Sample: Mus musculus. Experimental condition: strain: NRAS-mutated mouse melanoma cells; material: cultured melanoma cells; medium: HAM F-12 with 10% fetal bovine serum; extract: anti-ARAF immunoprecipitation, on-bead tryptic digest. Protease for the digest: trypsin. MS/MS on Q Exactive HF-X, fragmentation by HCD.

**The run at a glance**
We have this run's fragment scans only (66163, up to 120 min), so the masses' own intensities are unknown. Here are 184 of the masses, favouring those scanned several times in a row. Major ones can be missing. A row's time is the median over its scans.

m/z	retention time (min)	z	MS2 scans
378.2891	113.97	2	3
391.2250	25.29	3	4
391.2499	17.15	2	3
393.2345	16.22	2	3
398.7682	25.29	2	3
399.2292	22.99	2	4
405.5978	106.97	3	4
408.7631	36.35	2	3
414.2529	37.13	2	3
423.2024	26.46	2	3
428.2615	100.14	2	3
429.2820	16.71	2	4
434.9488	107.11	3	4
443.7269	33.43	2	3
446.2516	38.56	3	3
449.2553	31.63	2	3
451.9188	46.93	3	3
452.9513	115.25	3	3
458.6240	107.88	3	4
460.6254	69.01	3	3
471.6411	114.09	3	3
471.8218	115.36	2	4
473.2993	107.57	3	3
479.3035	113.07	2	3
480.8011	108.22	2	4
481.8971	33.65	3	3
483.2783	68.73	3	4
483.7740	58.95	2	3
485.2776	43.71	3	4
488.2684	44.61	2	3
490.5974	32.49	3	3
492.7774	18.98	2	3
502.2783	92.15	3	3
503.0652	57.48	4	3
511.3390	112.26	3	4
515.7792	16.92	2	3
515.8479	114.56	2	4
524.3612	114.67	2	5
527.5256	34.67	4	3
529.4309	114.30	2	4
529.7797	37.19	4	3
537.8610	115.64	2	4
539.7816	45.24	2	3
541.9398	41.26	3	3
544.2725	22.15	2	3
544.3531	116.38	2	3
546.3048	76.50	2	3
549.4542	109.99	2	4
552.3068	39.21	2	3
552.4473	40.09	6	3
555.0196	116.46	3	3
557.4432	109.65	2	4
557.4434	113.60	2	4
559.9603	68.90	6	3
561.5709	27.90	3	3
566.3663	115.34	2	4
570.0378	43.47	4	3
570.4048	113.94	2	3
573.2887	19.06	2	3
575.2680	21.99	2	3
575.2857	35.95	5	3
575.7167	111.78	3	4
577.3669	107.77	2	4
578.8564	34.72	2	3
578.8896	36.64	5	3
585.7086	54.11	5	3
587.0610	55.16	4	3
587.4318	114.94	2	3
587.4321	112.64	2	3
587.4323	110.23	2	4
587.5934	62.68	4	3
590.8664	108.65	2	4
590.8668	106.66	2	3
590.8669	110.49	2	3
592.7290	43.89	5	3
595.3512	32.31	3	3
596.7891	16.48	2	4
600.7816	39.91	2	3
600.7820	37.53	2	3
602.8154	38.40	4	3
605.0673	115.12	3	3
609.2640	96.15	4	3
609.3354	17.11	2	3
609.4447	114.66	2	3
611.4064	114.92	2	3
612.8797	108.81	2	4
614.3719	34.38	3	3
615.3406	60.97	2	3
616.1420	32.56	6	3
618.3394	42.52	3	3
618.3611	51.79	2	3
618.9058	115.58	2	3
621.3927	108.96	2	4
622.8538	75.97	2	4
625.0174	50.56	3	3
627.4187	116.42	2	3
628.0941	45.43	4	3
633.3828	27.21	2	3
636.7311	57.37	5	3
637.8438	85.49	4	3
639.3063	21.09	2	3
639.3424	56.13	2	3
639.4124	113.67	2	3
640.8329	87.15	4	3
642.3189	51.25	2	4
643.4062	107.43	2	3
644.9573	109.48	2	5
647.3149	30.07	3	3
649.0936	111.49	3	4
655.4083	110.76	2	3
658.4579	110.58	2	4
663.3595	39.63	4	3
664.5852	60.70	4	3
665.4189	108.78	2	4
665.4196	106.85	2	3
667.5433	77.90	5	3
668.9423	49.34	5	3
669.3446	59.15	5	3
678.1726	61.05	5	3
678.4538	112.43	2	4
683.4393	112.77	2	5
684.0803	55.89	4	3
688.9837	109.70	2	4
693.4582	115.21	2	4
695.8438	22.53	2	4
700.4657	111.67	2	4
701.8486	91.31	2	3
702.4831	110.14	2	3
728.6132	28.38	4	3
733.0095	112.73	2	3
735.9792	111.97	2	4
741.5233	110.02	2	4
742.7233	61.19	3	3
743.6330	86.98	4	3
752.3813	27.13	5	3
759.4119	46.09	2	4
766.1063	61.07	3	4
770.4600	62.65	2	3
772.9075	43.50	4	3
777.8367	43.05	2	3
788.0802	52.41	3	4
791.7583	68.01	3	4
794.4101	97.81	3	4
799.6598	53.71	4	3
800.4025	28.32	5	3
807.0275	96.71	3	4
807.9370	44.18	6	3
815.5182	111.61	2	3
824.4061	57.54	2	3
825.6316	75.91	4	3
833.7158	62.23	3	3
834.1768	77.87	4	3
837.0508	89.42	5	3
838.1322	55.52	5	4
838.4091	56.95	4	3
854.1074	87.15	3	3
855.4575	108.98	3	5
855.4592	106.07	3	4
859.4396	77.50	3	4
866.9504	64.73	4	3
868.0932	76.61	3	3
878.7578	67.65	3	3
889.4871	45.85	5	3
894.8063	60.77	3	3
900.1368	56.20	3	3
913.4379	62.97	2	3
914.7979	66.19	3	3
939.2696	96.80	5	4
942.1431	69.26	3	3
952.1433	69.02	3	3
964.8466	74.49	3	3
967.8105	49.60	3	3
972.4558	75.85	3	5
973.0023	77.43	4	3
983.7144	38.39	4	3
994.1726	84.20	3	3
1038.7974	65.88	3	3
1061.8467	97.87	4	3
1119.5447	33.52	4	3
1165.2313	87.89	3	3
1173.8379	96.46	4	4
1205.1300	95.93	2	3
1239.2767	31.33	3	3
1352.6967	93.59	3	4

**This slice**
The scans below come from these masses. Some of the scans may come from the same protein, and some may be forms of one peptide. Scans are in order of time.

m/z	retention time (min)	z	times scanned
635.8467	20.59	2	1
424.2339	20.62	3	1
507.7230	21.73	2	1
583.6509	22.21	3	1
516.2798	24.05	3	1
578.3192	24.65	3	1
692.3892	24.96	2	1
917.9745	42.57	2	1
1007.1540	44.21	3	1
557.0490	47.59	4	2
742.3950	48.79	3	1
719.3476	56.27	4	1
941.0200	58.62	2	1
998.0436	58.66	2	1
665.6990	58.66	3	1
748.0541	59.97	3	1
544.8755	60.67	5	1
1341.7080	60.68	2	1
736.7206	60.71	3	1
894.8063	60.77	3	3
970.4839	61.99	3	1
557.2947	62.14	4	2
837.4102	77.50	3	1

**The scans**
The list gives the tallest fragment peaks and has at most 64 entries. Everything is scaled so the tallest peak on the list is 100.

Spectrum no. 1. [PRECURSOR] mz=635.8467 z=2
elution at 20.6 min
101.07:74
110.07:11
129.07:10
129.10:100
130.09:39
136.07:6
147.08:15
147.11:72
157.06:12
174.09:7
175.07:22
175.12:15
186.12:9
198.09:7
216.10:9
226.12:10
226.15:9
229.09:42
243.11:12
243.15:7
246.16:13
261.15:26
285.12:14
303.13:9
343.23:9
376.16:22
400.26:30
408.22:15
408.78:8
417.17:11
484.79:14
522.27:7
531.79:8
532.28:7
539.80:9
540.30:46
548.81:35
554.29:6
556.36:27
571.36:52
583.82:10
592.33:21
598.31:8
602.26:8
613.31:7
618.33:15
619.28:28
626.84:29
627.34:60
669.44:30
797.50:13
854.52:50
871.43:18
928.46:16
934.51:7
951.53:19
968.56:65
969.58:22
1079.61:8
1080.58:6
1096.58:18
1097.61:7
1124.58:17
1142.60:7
Assigned peaks:
147.11,y(1)
343.23,y(3)
400.26,y(4)
556.36,y(5)
669.44,y(6)
797.50,y(7)
854.52,y(8)
968.56,y(9)
484.79,y(9)²⁺
548.81,y(10)²⁺
592.33,y(11)²⁺
175.07,b(2)
303.13,b(3)
417.17,b(4)
602.26,b(6)
871.43,b(8)
928.46,b(9)
1124.58,b(11)
129.10,y(1)-H2O
130.09,y(1)-NH3
951.53,y(9)-NH3
540.30,y(10)-NH3²⁺
583.82,y(11)-NH3²⁺
157.06,b(2)-H2O
285.12,b(3)-H2O
554.29,b(11)-NH3²⁺
147.08,a(2)
1096.58,a(11)
626.84,p-H2O²⁺
627.34,p-NH3²⁺
198.09,int SQ-H2O
216.10,int SQ
243.11,int QN
101.07,imm. Q
Peptide matches: {"SSQNGQLRGPVK": "99%"}
Source protein: Probable ATP-dependent RNA helicase DDX6 (Ddx6, P54823)

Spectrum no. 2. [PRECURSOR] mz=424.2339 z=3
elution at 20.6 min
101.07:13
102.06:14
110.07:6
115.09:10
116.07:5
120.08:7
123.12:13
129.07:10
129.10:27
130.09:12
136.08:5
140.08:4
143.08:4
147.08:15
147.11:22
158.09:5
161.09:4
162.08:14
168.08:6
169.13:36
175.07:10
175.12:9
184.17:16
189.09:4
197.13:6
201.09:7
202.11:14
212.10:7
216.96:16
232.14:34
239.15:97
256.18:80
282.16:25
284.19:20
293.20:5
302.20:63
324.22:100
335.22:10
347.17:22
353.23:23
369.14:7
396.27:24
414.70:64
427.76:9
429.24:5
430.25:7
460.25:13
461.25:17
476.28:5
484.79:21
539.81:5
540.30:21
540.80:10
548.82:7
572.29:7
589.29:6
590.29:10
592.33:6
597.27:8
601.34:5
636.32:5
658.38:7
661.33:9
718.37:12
The same neutral mass as scan 1, in a different charge state and at about the same time. Recurring here: that scan's b(2), y(1), y(9)²⁺, y(10)²⁺ and y(11)²⁺.
Assigned peaks:
147.11,y(1)
335.22,y(6)²⁺
427.76,y(8)²⁺
484.79,y(9)²⁺
548.82,y(10)²⁺
592.33,y(11)²⁺
175.07,b(2)
129.10,y(1)-H2O
130.09,y(1)-NH3
476.28,y(9)-NH3²⁺
540.30,y(10)-NH3²⁺
147.08,a(2)
101.07,imm. Q
Peptide matches: {"SSQNGQLRGPVK": "90%"}
Source protein: Probable ATP-dependent RNA helicase DDX6 (Ddx6, P54823)

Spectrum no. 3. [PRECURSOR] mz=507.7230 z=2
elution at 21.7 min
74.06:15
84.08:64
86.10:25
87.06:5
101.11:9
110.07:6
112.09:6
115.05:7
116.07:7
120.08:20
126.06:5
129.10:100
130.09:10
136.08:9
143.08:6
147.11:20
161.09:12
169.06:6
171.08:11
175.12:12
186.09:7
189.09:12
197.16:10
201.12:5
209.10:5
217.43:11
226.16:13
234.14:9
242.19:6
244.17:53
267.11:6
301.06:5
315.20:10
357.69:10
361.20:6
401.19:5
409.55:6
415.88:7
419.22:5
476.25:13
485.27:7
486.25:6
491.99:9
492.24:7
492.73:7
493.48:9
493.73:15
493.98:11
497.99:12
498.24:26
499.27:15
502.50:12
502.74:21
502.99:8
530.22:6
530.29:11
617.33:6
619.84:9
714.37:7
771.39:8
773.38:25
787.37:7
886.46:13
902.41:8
Assigned peaks: no ion series assigned
Peptide matches: unassigned

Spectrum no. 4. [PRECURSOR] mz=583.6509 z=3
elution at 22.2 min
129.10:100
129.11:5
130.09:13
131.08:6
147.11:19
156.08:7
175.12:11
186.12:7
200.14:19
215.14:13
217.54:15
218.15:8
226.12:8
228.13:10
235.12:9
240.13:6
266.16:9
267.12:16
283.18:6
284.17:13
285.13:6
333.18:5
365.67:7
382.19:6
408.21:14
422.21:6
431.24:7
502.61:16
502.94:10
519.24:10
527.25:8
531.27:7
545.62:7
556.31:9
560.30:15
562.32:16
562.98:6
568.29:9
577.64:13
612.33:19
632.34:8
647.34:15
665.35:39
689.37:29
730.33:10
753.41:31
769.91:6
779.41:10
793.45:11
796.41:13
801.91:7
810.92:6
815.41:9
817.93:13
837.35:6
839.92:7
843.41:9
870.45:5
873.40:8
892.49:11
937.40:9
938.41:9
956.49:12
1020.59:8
Assigned peaks:
147.11,y(1)
284.17,y(2)
431.24,y(3)
568.29,y(4)
665.35,y(5)
333.18,y(5)²⁺
793.45,y(6)
612.33,y(10)²⁺
730.33,b(7)
365.67,b(7)²⁺
843.41,b(8)
422.21,b(8)²⁺
956.49,b(9)
801.91,b(14)²⁺
129.10,y(1)-H2O
130.09,y(1)-NH3
266.16,y(2)-H2O
779.41,b(8)-CH4SO
892.49,b(9)-CH4SO
1020.59,b(10)-CH4SO
228.13,a(3)
815.41,a(8)
562.32,p-CH4SO³⁺
577.64,p-H2O³⁺
382.19,int PHF
519.24,int PHFH
129.11,imm. R
Peptide matches: {"APSRNGM(+15.99)ILKPHFHK": "99%"}
Source protein: Large ribosomal subunit protein eL13 (Rpl13, P47963)

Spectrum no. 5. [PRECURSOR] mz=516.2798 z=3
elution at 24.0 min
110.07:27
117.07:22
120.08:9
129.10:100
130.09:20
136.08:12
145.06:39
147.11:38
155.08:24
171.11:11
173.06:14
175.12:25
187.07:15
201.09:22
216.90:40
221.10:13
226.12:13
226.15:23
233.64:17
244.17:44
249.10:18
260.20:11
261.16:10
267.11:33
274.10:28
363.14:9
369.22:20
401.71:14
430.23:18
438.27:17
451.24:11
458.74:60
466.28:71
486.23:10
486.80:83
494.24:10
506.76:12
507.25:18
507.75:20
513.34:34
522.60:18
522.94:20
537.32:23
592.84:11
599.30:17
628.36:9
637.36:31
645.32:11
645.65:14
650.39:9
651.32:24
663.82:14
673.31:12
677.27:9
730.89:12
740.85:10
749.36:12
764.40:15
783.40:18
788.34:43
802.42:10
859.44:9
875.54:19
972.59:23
Assigned peaks:
147.11,y(1)
260.20,y(2)
513.34,y(5)
650.39,y(6)
875.54,y(8)
438.27,y(8)²⁺
972.59,y(9)
486.80,y(9)²⁺
537.32,y(10)²⁺
637.36,y(12)²⁺
145.06,b(2)
274.10,b(3)
129.10,y(1)-H2O
130.09,y(1)-NH3
592.84,y(11)-H2O²⁺
628.36,y(12)-H2O²⁺
117.07,a(2)
110.07,imm. H
Peptide matches: {"SGEAETPPKHPGVLK": "99%"}
Source protein: BAG family molecular chaperone regulator 3 (Bag3, Q9JLV1)

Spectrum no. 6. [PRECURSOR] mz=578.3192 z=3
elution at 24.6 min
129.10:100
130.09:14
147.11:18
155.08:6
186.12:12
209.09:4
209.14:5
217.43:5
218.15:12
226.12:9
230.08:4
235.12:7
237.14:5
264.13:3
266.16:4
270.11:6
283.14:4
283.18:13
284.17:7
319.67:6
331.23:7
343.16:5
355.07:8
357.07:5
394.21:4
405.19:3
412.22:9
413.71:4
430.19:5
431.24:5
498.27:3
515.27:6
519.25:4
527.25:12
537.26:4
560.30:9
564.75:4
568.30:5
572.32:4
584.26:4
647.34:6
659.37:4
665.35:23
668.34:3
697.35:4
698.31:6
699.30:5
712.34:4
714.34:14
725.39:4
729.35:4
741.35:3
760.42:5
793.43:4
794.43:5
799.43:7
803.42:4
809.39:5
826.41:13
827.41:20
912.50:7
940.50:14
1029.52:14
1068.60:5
Relative to scan 4, the neutral mass is about 16.00 Da lighter. Shared peaks include scan 4's y(1), y(2), y(3), y(4) and y(5). Shifted by that mass: that scan's b(7) to 714.34, b(8) to 827.41, b(9) to 940.50.
Assigned peaks:
147.11,y(1)
284.17,y(2)
431.24,y(3)
568.30,y(4)
665.35,y(5)
714.34,b(7)
827.41,b(8)
940.50,b(9)
1068.60,b(10)
725.39,b(13)²⁺
129.10,y(1)-H2O
130.09,y(1)-NH3
266.16,y(2)-H2O
799.43,a(8)
912.50,a(9)
572.32,p-H2O³⁺
519.25,int PHFH
Peptide matches: {"APSRNGMILKPHFHK": "99%"}
Source protein: Large ribosomal subunit protein eL13 (Rpl13, P47963)

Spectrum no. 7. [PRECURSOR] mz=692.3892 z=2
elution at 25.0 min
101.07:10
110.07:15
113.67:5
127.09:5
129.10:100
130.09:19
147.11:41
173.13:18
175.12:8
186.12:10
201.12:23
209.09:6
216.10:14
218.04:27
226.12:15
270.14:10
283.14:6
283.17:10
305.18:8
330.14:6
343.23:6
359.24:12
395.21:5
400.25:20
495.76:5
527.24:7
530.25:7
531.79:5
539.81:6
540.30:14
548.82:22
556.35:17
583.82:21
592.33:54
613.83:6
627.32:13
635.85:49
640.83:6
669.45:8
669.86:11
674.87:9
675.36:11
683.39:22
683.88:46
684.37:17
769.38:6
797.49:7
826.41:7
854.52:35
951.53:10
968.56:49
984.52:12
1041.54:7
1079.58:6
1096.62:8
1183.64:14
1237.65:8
Against scan 2, the neutral mass is about 113.08 Da heavier. The peaks in common include that scan's y(1), y(10)²⁺ and y(11)²⁺.
Assigned peaks:
147.11,y(1)
343.23,y(3)
400.25,y(4)
556.35,y(5)
669.45,y(6)
797.49,y(7)
854.52,y(8)
968.56,y(9)
1096.62,y(10)
548.82,y(10)²⁺
1183.64,y(11)
592.33,y(11)²⁺
635.85,y(12)²⁺
201.12,b(2)
530.25,b(5)
984.52,b(9)
1041.54,b(10)
1237.65,b(12)
129.10,y(1)-H2O
130.09,y(1)-NH3
951.53,y(9)-NH3
1079.58,y(10)-NH3
540.30,y(10)-NH3²⁺
583.82,y(11)-NH3²⁺
627.32,y(12)-NH3²⁺
270.14,b(3)-H2O
173.13,a(2)
683.39,p-H2O²⁺
683.88,p-NH3²⁺
216.10,int SQ
330.14,int SQN
101.07,imm. Q
Peptide matches: {"LSSQNGQLRGPVK": "99%"}
Source protein: Probable ATP-dependent RNA helicase DDX6 (Ddx6, P54823)

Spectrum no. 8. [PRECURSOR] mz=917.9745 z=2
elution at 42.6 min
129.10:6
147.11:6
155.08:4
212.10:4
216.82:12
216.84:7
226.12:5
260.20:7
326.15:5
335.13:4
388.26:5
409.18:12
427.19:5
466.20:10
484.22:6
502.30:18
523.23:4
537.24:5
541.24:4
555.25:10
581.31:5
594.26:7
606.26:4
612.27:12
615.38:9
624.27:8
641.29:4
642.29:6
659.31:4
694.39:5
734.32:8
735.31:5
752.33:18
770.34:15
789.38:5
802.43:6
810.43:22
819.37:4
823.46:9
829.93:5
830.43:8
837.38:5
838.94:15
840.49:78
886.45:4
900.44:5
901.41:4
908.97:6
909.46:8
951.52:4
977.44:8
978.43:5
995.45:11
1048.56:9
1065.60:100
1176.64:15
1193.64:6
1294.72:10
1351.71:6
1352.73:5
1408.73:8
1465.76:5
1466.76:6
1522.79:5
Assigned peaks:
147.11,y(1)
260.20,y(2)
388.26,y(3)
502.30,y(4)
615.38,y(5)
840.49,y(7)
1065.60,y(9)
1294.72,y(11)
1408.73,y(13)
1465.76,y(14)
1522.79,y(15)
810.43,y(16)²⁺
838.94,y(17)²⁺
427.19,b(6)
484.22,b(7)
541.24,b(8)
642.29,b(9)
770.34,b(10)
995.45,b(12)
129.10,y(1)-H2O
823.46,y(7)-NH3
951.52,y(8)-NH3
1048.56,y(9)-NH3
1176.64,y(10)-NH3
829.93,y(17)-H2O²⁺
830.43,y(17)-NH3²⁺
409.18,b(6)-H2O
466.20,b(7)-H2O
523.23,b(8)-H2O
624.27,b(9)-H2O
752.33,b(10)-H2O
977.44,b(12)-H2O
978.43,b(12)-NH3
908.97,p-H2O²⁺
909.46,p-NH3²⁺
155.08,int GP
212.10,int GPG
226.12,int QP
326.15,int PGGGG
581.31,int PQLNQ
694.39,int PQLNQL
1466.76,y(14) 13C
Peptide matches: {"SAGPGGGGTQPQPQLNQLK": "99%"}
Source protein: Probable ATP-dependent RNA helicase DDX6 (Ddx6, P54823)

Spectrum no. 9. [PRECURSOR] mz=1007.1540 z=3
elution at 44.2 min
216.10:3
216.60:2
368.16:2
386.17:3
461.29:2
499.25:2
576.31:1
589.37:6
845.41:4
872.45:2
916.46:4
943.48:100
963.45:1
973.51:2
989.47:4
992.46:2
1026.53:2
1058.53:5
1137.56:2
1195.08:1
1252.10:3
Assigned peaks:
461.29,y(3)
576.31,y(4)
845.41,y(7)
973.51,y(8)
1058.53,y(19)²⁺
1137.56,y(21)²⁺
1195.08,y(22)²⁺
1252.10,y(23)²⁺
216.10,b(2)
1026.53,y(19)-CH4SO²⁺
386.17,b(4)-H2O
499.25,b(5)-H2O
Peptide matches: {"NTSTINN(+0.98)GTPQQAQSM(+15.99)AATIKPGDDWKK": "80%", "NTSTINN(+0.98)GTP(+15.99)QQAQSMAATIKPGDDWKK": "5%"}
Too few site-determining ions to place the modification firmly.
Source protein: Probable ATP-dependent RNA helicase DDX6 (Ddx6, P54823)

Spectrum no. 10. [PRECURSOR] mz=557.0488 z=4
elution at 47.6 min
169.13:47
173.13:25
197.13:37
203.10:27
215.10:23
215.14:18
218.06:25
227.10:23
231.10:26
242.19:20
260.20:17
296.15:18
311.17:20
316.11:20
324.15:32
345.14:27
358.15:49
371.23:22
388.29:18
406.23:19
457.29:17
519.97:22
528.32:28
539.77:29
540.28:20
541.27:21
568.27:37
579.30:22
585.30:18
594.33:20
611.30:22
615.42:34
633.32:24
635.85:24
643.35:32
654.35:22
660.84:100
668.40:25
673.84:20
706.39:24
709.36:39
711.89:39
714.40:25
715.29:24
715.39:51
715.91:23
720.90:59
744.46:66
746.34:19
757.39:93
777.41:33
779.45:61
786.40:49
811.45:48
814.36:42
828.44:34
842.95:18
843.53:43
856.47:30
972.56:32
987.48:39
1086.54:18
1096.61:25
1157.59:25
Assigned peaks:
1096.61,y(10)
635.85,y(12)²⁺
720.90,y(14)²⁺
842.95,y(16)²⁺
231.10,b(2)
345.14,b(3)
541.27,b(5)
654.35,b(6)
711.89,y(14)-H2O²⁺
777.41,y(15)-H2O²⁺
203.10,a(2)
Peptide matches: {"TENPVIMGLSSQNGQLRGPVK": "90%"}
Source protein: Probable ATP-dependent RNA helicase DDX6 (Ddx6, P54823)
Probable co-eluting peptide: IKELSQEVENLKLK/3 at m/z 557.66, with b(2) 242.19, y(2) 260.20, b(3) 371.23, y(3) 388.29, y(5) 615.42, y(6) 744.46, b(7) 828.44, y(7) 843.53, y(8) 972.56

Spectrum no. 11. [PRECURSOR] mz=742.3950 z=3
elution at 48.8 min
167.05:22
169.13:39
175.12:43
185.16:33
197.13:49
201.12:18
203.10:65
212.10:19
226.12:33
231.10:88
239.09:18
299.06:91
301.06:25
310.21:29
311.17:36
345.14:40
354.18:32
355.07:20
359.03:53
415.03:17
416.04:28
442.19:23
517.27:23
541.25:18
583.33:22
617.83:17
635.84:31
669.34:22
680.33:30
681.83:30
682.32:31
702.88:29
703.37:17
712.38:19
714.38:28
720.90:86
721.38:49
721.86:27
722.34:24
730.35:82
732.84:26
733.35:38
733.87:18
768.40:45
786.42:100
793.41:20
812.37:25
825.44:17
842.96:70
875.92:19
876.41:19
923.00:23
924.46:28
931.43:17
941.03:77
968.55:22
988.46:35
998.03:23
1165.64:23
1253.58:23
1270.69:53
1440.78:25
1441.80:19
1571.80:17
The same neutral mass as scan 10, at another charge. Recurring here: scan 10's b(2), b(3), y(12)²⁺, y(14)²⁺ and y(16)²⁺.
Assigned peaks:
968.55,y(9)
1270.69,y(12)
635.84,y(12)²⁺
1440.78,y(14)
720.90,y(14)²⁺
1571.80,y(15)
786.42,y(15)²⁺
842.96,y(16)²⁺
941.03,y(18)²⁺
998.03,y(19)²⁺
231.10,b(2)
345.14,b(3)
442.19,b(4)
541.25,b(5)
1165.64,y(11)-H2O
583.33,y(11)-H2O²⁺
712.38,y(14)-NH3²⁺
203.10,a(2)
310.21,int PVI
311.17,int NPV
Peptide matches: {"TENPVIMGLSSQNGQLRGPVK": "90%"}
Source protein: Probable ATP-dependent RNA helicase DDX6 (Ddx6, P54823)
Probable co-eluting peptide: QTEAEMLYGSTPR/2 at m/z 741.85, with y(1) 175.12, y(5) 517.27, y(6) 680.33, y(7) 793.41, y(8) 924.46, y(11) 1253.58

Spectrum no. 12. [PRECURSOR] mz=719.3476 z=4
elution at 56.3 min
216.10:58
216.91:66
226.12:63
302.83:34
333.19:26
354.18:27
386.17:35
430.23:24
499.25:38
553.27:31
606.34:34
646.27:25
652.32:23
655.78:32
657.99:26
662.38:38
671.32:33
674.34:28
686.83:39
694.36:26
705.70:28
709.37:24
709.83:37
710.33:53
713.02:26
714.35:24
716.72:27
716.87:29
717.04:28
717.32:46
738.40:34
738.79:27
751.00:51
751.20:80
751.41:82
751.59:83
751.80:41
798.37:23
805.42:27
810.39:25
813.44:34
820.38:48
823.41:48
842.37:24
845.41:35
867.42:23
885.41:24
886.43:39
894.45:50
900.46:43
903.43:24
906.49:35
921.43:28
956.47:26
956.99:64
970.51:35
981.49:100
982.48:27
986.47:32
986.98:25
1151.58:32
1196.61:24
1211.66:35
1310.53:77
Assigned peaks:
333.19,y(2)
717.32,y(6)
845.41,y(7)
986.47,y(18)²⁺
657.99,y(18)³⁺
216.10,b(2)
386.17,b(4)-H2O
499.25,b(5)-H2O
885.41,b(9)-H2O
Peptide matches: {"NTSTINNGTPQQAQSMAATIKPGDDWK": "60%"}
Source protein: Probable ATP-dependent RNA helicase DDX6 (Ddx6, P54823), if the peptide is right

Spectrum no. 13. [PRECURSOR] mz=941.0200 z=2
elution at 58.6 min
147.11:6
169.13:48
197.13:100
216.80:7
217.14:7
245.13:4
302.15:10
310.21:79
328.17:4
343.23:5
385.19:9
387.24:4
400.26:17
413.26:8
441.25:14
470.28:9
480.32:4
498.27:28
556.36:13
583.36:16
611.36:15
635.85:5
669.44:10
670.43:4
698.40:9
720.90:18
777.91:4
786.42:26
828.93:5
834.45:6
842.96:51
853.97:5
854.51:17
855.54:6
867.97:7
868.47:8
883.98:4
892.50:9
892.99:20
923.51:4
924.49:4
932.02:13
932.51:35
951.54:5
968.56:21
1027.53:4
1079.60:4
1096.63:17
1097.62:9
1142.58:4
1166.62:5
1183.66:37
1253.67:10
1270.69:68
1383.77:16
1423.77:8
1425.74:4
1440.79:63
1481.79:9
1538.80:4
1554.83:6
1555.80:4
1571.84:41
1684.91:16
Against scan 11, this peptide measures about 344.14 Da lighter. Shared peaks include scan 11's y(9), y(12), y(12)²⁺, y(14), y(14)²⁺, y(15), y(15)²⁺ and y(16)²⁺.
Assigned peaks:
147.11,y(1)
343.23,y(3)
400.26,y(4)
556.36,y(5)
669.44,y(6)
854.51,y(8)
968.56,y(9)
1096.63,y(10)
1183.66,y(11)
1270.69,y(12)
635.85,y(12)²⁺
1383.77,y(13)
1440.79,y(14)
720.90,y(14)²⁺
1571.84,y(15)
786.42,y(15)²⁺
1684.91,y(16)
842.96,y(16)²⁺
892.50,y(17)²⁺
197.13,b(2)
310.21,b(3)
441.25,b(4)
498.27,b(5)
611.36,b(6)
698.40,b(7)
1027.53,b(10)
1481.79,b(14)
1538.80,b(15)
867.97,b(17)²⁺
951.54,y(9)-NH3
1079.60,y(10)-NH3
1166.62,y(11)-NH3
1253.67,y(12)-NH3
1423.77,y(14)-NH3
777.91,y(15)-NH3²⁺
834.45,y(16)-NH3²⁺
883.98,y(17)-NH3²⁺
169.13,a(2)
413.26,a(4)
470.28,a(5)
583.36,a(6)
932.02,p-H2O²⁺
932.51,p-NH3²⁺
217.14,int IM-CO
245.13,int IM
302.15,int IMG
868.47,b(17)²⁺ 13C
Peptide matches: {"PVIMGLSSQNGQLRGPVK": "99%"}
Source protein: Probable ATP-dependent RNA helicase DDX6 (Ddx6, P54823)

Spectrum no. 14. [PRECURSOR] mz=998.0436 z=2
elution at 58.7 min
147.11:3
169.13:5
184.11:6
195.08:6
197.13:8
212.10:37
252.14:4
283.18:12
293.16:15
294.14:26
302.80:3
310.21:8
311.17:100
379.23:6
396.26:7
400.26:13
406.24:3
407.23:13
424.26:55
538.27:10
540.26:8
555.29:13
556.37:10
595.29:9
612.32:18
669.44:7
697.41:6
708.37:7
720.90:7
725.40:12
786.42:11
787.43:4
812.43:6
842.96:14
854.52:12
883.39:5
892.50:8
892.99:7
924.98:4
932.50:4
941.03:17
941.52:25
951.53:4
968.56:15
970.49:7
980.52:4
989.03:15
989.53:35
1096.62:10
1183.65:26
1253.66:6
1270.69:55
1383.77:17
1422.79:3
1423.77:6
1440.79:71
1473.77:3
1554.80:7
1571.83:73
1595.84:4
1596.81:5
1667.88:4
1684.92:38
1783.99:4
Against scan 13, this peptide measures about 114.05 Da heavier. The peaks in common include scan 13's y(13), y(14), y(14)²⁺, y(15), y(15)²⁺, y(16), y(16)²⁺ and y(17)²⁺. Shifted by that mass: that scan's b(2) to 311.17 (b(3) here), b(3) to 424.26 (b(4) here), b(4) to 555.29 (b(5) here), b(5) to 612.32 (b(6) here), b(6) to 725.40 (b(7) here).
Assigned peaks:
147.11,y(1)
400.26,y(4)
669.44,y(6)
854.52,y(8)
968.56,y(9)
1096.62,y(10)
1183.65,y(11)
1270.69,y(12)
1383.77,y(13)
1440.79,y(14)
720.90,y(14)²⁺
1571.83,y(15)
786.42,y(15)²⁺
1684.92,y(16)
842.96,y(16)²⁺
1783.99,y(17)
892.50,y(17)²⁺
941.03,y(18)²⁺
212.10,b(2)
311.17,b(3)
424.26,b(4)
555.29,b(5)
612.32,b(6)
725.40,b(7)
812.43,b(8)
1595.84,b(15)
924.98,b(18)²⁺
951.53,y(9)-NH3
1253.66,y(12)-NH3
1422.79,y(14)-H2O
1423.77,y(14)-NH3
1554.80,y(15)-NH3
1667.88,y(16)-NH3
932.50,y(18)-NH3²⁺
195.08,b(2)-NH3
293.16,b(3)-H2O
294.14,b(3)-NH3
406.24,b(4)-H2O
407.23,b(4)-NH3
538.27,b(5)-NH3
595.29,b(6)-NH3
708.37,b(7)-NH3
184.11,a(2)
283.18,a(3)
396.26,a(4)
697.41,a(7)
989.03,p-H2O²⁺
989.53,p-NH3²⁺
169.13,int PV-CO
197.13,int PV
310.21,int PVI
941.52,y(18)²⁺ 13C
Peptide matches: {"NPVIMGLSSQNGQLRGPVK": "99%"}
Source protein: Probable ATP-dependent RNA helicase DDX6 (Ddx6, P54823)

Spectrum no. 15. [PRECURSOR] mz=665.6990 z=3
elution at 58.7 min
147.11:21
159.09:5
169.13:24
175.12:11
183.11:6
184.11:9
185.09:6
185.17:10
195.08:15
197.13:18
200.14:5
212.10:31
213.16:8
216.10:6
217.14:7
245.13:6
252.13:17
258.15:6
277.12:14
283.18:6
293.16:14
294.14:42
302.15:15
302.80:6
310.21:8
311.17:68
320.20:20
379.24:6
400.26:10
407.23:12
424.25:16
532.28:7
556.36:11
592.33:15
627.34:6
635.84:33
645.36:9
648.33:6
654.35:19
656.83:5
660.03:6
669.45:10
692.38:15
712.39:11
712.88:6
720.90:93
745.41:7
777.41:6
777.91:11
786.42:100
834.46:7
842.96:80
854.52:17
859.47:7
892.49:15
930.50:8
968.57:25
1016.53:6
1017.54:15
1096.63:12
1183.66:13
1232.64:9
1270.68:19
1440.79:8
The same neutral mass as scan 14, at another charge and at about the same time. The peaks in common include that scan's y(10), y(11), y(12), y(14), y(14)²⁺, y(15)²⁺, y(16)²⁺ and y(17)²⁺.
Assigned peaks:
147.11,y(1)
400.26,y(4)
556.36,y(5)
669.45,y(6)
854.52,y(8)
968.57,y(9)
1096.63,y(10)
1183.66,y(11)
592.33,y(11)²⁺
1270.68,y(12)
635.84,y(12)²⁺
692.38,y(13)²⁺
1440.79,y(14)
720.90,y(14)²⁺
786.42,y(15)²⁺
842.96,y(16)²⁺
892.49,y(17)²⁺
212.10,b(2)
311.17,b(3)
424.25,b(4)
627.34,y(12)-NH3²⁺
712.39,y(14)-NH3²⁺
777.41,y(15)-H2O²⁺
777.91,y(15)-NH3²⁺
834.46,y(16)-NH3²⁺
195.08,b(2)-NH3
293.16,b(3)-H2O
294.14,b(3)-NH3
407.23,b(4)-NH3
184.11,a(2)
283.18,a(3)
660.03,p-NH3³⁺
169.13,int PV-CO
185.17,int VI-CO
197.13,int PV
213.16,int VI
216.10,int SQ
217.14,int IM-CO
245.13,int IM
258.15,int GLS
302.15,int IMG
310.21,int PVI
Peptide matches: {"NPVIMGLSSQNGQLRGPVK": "99%"}
Source protein: Probable ATP-dependent RNA helicase DDX6 (Ddx6, P54823)

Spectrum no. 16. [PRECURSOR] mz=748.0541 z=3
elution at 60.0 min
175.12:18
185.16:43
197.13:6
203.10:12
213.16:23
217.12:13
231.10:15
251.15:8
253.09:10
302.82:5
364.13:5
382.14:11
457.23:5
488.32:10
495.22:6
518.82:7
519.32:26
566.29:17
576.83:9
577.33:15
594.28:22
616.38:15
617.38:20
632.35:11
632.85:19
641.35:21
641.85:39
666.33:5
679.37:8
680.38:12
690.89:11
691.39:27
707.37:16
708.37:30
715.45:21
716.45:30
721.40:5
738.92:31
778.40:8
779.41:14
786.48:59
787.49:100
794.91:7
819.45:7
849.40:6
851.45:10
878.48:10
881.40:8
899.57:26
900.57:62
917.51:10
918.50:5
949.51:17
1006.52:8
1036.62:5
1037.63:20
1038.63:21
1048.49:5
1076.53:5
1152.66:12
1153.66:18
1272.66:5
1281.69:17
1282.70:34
Assigned peaks:
721.40,y(14)²⁺
794.91,y(15)²⁺
851.45,y(16)²⁺
949.51,y(18)²⁺
1006.52,y(19)²⁺
231.10,b(2)
819.45,y(16)-CH4SO²⁺
917.51,y(18)-CH4SO²⁺
203.10,a(2)
Peptide matches: {"TENPVIM(+15.99)GLSSQN(+0.98)GQLRGPVK": "45%"}
Source protein: Probable ATP-dependent RNA helicase DDX6 (Ddx6, P54823), if the peptide is right

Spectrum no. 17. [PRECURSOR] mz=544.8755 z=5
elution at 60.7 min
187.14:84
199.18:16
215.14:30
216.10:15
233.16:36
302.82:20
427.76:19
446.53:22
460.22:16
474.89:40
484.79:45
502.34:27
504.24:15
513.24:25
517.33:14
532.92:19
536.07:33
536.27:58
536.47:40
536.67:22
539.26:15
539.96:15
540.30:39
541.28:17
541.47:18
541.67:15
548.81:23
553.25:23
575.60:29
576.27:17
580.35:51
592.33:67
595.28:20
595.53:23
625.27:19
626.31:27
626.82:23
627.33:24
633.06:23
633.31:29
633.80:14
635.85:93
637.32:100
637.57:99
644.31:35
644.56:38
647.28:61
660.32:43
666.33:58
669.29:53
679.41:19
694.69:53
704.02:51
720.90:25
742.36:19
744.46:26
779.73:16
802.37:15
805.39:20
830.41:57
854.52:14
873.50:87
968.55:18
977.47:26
Compared with scan 15, the neutral mass is about 725.27 Da heavier. Shared peaks include that scan's y(8), y(11)²⁺, y(12)²⁺ and y(14)²⁺.
Assigned peaks:
854.52,y(8)
427.76,y(8)²⁺
484.79,y(9)²⁺
548.81,y(10)²⁺
592.33,y(11)²⁺
635.85,y(12)²⁺
720.90,y(14)²⁺
669.29,b(12)²⁺
540.30,y(10)-NH3²⁺
627.33,y(12)-NH3²⁺
977.47,b(19)-H3PO4²⁺
541.28,p-H2O⁵⁺
541.47,p-NH3⁵⁺
541.67,p-NH3⁵⁺ 13C
Peptide matches: {"S(+79.97)TARTENPVIMGLSSQNGQLRGPVK": "60%", "START(+79.97)ENPVIMGLSSQNGQLRGPVK": "10%", "ST(+79.97)ARTENPVIMGLSSQNGQLRGPVK": "10%"}
Too few site-determining ions to place the modification firmly.
Source protein: Probable ATP-dependent RNA helicase DDX6 (Ddx6, P54823)

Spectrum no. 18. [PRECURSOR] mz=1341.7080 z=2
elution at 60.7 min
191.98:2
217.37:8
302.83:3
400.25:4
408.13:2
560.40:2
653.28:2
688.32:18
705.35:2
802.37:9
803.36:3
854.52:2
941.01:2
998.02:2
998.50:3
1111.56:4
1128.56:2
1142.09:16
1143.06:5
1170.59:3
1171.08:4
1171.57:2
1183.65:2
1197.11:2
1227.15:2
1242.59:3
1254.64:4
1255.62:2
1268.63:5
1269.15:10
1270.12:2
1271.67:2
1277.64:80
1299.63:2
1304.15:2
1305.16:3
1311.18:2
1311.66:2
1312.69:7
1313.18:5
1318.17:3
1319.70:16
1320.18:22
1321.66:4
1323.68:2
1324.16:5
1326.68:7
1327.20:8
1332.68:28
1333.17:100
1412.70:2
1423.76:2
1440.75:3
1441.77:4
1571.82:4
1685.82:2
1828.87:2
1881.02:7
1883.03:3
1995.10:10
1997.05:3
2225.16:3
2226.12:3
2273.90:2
Relative to scan 10, the neutral mass is about 457.24 Da heavier. Moved by the same mass: that scan's b(2) to 688.32 (b(6) here), b(3) to 802.37 (b(7) here), b(5) to 998.50 (b(9) here), b(6) to 1111.56 (b(10) here).
Assigned peaks:
400.25,y(4)
854.52,y(8)
1183.65,y(11)
1571.82,y(15)
1881.02,y(18)
941.01,y(18)²⁺
1995.10,y(19)
998.02,y(19)²⁺
2225.16,y(21)
688.32,b(6)
802.37,b(7)
998.50,b(9)
1111.56,b(10)
1242.59,b(11)
1299.63,b(12)
1412.70,b(13)
1828.87,b(17)
1142.09,b(21)²⁺
1170.59,b(22)²⁺
1268.63,b(24)²⁺
1423.76,y(14)-NH3
1332.68,p-H2O²⁺
1333.17,p-NH3²⁺
1171.08,b(22)²⁺ 13C
Peptide matches: {"(+42.01)-STARTENPVIMGLSSQNGQLRGPVK": "99%"}
Source protein: Probable ATP-dependent RNA helicase DDX6 (Ddx6, P54823)

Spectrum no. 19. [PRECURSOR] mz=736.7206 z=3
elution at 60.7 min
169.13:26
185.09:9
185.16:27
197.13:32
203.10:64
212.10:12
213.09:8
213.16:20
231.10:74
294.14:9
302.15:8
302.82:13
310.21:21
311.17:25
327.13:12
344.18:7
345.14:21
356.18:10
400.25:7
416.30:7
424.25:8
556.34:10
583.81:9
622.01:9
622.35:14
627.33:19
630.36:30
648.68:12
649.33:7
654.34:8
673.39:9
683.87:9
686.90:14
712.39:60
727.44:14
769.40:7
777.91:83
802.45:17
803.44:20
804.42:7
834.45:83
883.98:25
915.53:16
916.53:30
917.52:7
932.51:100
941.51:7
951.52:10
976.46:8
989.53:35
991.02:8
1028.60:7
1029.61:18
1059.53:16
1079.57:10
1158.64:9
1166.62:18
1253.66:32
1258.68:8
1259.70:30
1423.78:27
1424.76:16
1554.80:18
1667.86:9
Assigned peaks:
400.25,y(4)
951.52,y(9)
1166.62,y(11)
583.81,y(11)²⁺
1253.66,y(12)
627.33,y(12)²⁺
683.87,y(13)²⁺
1423.78,y(14)
712.39,y(14)²⁺
1554.80,y(15)
777.91,y(15)²⁺
1667.86,y(16)
834.45,y(16)²⁺
883.98,y(17)²⁺
932.51,y(18)²⁺
622.01,y(18)³⁺
989.53,y(19)²⁺
231.10,b(2)
345.14,b(3)
654.34,b(6)
769.40,y(15)-NH3²⁺
213.09,b(2)-H2O
327.13,b(3)-H2O
203.10,a(2)
169.13,int PV-CO
185.16,int VI-CO
197.13,int PV
212.10,int NP
213.16,int VI
302.15,int IMG
310.21,int PVI
311.17,int NPV
424.25,int NPVI
Peptide matches: {"TENPVIMGLSSQN(-17.03)GQLRGPVK": "40%", "TENPVIMGLSSQNGQ(-17.03)LRGPVK": "20%", "TENPVIMGLSSQ(-17.03)NGQLRGPVK": "10%"}
Too few site-determining ions to place the modification firmly.
Source protein: Probable ATP-dependent RNA helicase DDX6 (Ddx6, P54823), if the peptide is right

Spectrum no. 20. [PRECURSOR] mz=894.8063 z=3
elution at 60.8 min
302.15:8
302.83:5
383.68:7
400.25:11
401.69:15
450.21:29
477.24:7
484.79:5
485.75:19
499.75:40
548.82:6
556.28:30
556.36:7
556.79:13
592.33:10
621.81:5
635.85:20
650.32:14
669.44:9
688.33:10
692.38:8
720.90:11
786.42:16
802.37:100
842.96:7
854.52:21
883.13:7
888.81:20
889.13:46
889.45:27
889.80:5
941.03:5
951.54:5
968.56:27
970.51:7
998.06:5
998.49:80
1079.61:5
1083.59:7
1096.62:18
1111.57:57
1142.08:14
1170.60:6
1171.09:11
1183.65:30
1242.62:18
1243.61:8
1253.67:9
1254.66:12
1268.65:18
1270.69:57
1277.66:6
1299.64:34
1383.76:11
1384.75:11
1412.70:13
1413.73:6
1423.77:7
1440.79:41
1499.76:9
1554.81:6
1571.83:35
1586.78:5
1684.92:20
Same neutral mass as scan 18, at another charge and at about the same time. Recurring here: scan 18's b(21)²⁺, b(22)²⁺, b(24)²⁺, y(4), y(8), y(11), y(15) and y(18)²⁺.
Assigned peaks:
400.25,y(4)
556.36,y(5)
669.44,y(6)
854.52,y(8)
968.56,y(9)
484.79,y(9)²⁺
1096.62,y(10)
548.82,y(10)²⁺
1183.65,y(11)
592.33,y(11)²⁺
1270.69,y(12)
635.85,y(12)²⁺
1383.76,y(13)
692.38,y(13)²⁺
1440.79,y(14)
720.90,y(14)²⁺
1571.83,y(15)
786.42,y(15)²⁺
1684.92,y(16)
842.96,y(16)²⁺
941.03,y(18)²⁺
998.06,y(19)²⁺
688.33,b(6)
802.37,b(7)
401.69,b(7)²⁺
450.21,b(8)²⁺
998.49,b(9)
499.75,b(9)²⁺
1111.57,b(10)
556.28,b(10)²⁺
1242.62,b(11)
621.81,b(11)²⁺
1299.64,b(12)
650.32,b(12)²⁺
1412.70,b(13)
1499.76,b(14)
1586.78,b(15)
1142.08,b(21)²⁺
1170.60,b(22)²⁺
1268.65,b(24)²⁺
951.54,y(9)-NH3
1079.61,y(10)-NH3
1253.67,y(12)-NH3
1423.77,y(14)-NH3
1554.81,y(15)-NH3
888.81,p-H2O³⁺
889.13,p-NH3³⁺
302.15,int IMG
1171.09,b(22)²⁺ 13C
1254.66,y(12)-NH3 13C
Peptide matches: {"(+42.01)-STARTENPVIMGLSSQNGQLRGPVK": "99%"}
Source protein: Probable ATP-dependent RNA helicase DDX6 (Ddx6, P54823)

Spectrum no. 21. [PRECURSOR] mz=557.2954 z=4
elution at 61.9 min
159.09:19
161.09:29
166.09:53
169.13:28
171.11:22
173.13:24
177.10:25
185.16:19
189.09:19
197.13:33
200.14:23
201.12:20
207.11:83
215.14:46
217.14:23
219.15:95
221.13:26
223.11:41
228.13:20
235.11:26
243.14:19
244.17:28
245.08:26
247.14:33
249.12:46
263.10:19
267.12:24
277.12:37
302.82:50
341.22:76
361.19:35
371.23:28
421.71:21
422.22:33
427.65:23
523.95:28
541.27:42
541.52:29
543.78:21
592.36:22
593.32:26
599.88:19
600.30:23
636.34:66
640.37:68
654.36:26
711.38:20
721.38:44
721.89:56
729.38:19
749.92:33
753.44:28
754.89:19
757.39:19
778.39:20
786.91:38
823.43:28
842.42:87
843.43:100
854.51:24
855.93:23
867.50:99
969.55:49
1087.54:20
Relative to scan 10, this peptide measures about 0.99 Da heavier. The peaks in common include scan 10's b(5) and b(6). Shifted by that mass, divided by the ion's charge: scan 10's y(12)²⁺ to 636.34, y(14)²⁺ to 721.38.
Assigned peaks:
854.51,y(8)
969.55,y(9)
636.34,y(12)²⁺
721.38,y(14)²⁺
786.91,y(15)²⁺
541.27,b(5)
654.36,b(6)
842.42,b(8)
778.39,y(15)-NH3²⁺
Peptide matches: {"TENPVIMGLSSQN(+0.98)GQLRGPVK": "75%"}
Source protein: Probable ATP-dependent RNA helicase DDX6 (Ddx6, P54823), if the peptide is right

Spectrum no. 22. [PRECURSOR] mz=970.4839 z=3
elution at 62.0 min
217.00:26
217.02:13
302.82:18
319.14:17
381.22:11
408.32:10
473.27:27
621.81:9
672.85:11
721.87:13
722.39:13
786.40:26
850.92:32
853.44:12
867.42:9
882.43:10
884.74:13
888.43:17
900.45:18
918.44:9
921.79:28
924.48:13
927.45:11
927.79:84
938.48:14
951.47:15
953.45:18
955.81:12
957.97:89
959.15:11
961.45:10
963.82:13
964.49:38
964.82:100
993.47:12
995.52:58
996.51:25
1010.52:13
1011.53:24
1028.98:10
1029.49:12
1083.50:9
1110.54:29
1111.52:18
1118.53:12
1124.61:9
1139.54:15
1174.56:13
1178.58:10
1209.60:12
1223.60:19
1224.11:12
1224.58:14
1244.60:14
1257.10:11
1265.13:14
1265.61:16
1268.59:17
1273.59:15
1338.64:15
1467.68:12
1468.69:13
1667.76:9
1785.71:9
Assigned peaks:
381.22,y(3)
722.39,y(6)
853.44,y(7)
924.48,y(8)
995.52,y(9)
1110.54,y(10)
1209.60,y(11)
1338.64,y(12)
1467.68,y(13)
951.47,y(17)²⁺
621.81,b(11)²⁺
721.87,b(13)²⁺
786.40,b(14)²⁺
850.92,b(15)²⁺
900.45,b(16)²⁺
957.97,b(17)²⁺
993.47,b(18)²⁺
1028.98,b(19)²⁺
1265.13,b(23)²⁺
964.49,p-H2O³⁺
964.82,p-NH3³⁺
1468.69,y(13) 13C
Peptide matches: {"RSRGFGFVTYATVEEVDAAMNARPHK": "90%"}
Source protein: Heterogeneous nuclear ribonucleoprotein A1 (Hnrnpa1, P49312)

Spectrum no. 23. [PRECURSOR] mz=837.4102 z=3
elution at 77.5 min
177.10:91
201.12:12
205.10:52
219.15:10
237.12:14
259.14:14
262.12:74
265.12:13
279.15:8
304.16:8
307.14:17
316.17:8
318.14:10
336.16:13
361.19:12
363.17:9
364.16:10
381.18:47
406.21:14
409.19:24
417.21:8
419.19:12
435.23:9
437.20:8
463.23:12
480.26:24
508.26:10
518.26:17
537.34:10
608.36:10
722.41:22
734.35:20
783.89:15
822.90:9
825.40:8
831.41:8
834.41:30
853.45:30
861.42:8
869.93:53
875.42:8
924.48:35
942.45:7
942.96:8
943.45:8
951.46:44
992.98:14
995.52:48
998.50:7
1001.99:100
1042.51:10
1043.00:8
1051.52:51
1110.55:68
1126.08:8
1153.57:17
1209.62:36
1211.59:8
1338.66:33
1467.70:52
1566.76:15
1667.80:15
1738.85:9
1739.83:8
Relative to scan 22, the neutral mass is about 399.22 Da lighter. Recurring here: scan 22's y(7), y(8), y(9), y(10), y(11), y(12), y(13) and y(17)²⁺.
Assigned peaks:
608.36,y(5)
722.41,y(6)
853.45,y(7)
924.48,y(8)
995.52,y(9)
1110.55,y(10)
1209.62,y(11)
1338.66,y(12)
1467.70,y(13)
734.35,y(13)²⁺
1566.76,y(14)
783.89,y(14)²⁺
1667.80,y(15)
834.41,y(15)²⁺
1738.85,y(16)
869.93,y(16)²⁺
951.46,y(17)²⁺
1001.99,y(18)²⁺
1051.52,y(19)²⁺
1153.57,y(21)²⁺
205.10,b(2)
262.12,b(3)
409.19,b(4)
508.26,b(5)
861.42,y(16)-NH3²⁺
942.45,y(17)-H2O²⁺
992.98,y(18)-H2O²⁺
1042.51,y(19)-H2O²⁺
825.40,b(8)-H2O
177.10,a(2)
480.26,a(5)
831.41,p-H2O³⁺
201.12,int VT
237.12,int TY-CO
265.12,int TY
304.16,int GFV
318.14,int TYA-H2O
336.16,int TYA
437.20,int TYAT
Peptide matches: {"GFGFVTYATVEEVDAAMNARPHK": "99%"}
Source protein: Heterogeneous nuclear ribonucleoprotein A1 (Hnrnpa1, P49312)

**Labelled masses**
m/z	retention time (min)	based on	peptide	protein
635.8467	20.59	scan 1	SSQNGQLRGPVK	Ddx6
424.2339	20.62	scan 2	SSQNGQLRGPVK	Ddx6
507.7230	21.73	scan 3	unlabelled	-
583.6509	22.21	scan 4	APSRNGM(+15.99)ILKPHFHK	Rpl13
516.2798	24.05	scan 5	SGEAETPPKHPGVLK	Bag3
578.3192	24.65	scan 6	APSRNGMILKPHFHK	Rpl13
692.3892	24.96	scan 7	LSSQNGQLRGPVK	Ddx6
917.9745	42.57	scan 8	SAGPGGGGTQPQPQLNQLK	Ddx6
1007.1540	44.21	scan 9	NTSTINN(+0.98)GTPQQAQSM(+15.99)AATIKPGDDWKK (site uncertain)	Ddx6
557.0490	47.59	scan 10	TENPVIMGLSSQNGQLRGPVK	Ddx6
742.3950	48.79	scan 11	TENPVIMGLSSQNGQLRGPVK	Ddx6
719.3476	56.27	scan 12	NTSTINNGTPQQAQSMAATIKPGDDWK (uncertain)	Ddx6, if the peptide is right
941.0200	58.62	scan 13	PVIMGLSSQNGQLRGPVK	Ddx6
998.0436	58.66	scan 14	NPVIMGLSSQNGQLRGPVK	Ddx6
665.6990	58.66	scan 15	NPVIMGLSSQNGQLRGPVK	Ddx6
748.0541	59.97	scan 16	TENPVIM(+15.99)GLSSQN(+0.98)GQLRGPVK (only a guess)	Ddx6, if the peptide is right
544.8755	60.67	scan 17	S(+79.97)TARTENPVIMGLSSQNGQLRGPVK (site uncertain)	Ddx6
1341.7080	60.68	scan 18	(+42.01)-STARTENPVIMGLSSQNGQLRGPVK	Ddx6
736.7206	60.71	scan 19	TENPVIMGLSSQN(-17.03)GQLRGPVK (only a guess)	Ddx6, if the peptide is right
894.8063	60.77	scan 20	(+42.01)-STARTENPVIMGLSSQNGQLRGPVK	Ddx6
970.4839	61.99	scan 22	RSRGFGFVTYATVEEVDAAMNARPHK	Hnrnpa1
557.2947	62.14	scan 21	TENPVIMGLSSQN(+0.98)GQLRGPVK (uncertain)	Ddx6, if the peptide is right
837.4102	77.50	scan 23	GFGFVTYATVEEVDAAMNARPHK	Hnrnpa1

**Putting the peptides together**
- Scans 1, 2, 7, 8, 9, 10, 11, 13, 14, 15, 17, 18 and 20: 8 peptides of Probable ATP-dependent RNA helicase DDX6 (Ddx6, P54823). These scans cover residues 2-26 and 28-74 of its 483 residues. Scans 12, 16, 19 and 21 may belong here too.
- Scans 22 and 23: 2 peptides of Heterogeneous nuclear ribonucleoprotein A1 (Hnrnpa1, P49312). These scans cover residues 53-78 of its 320 residues.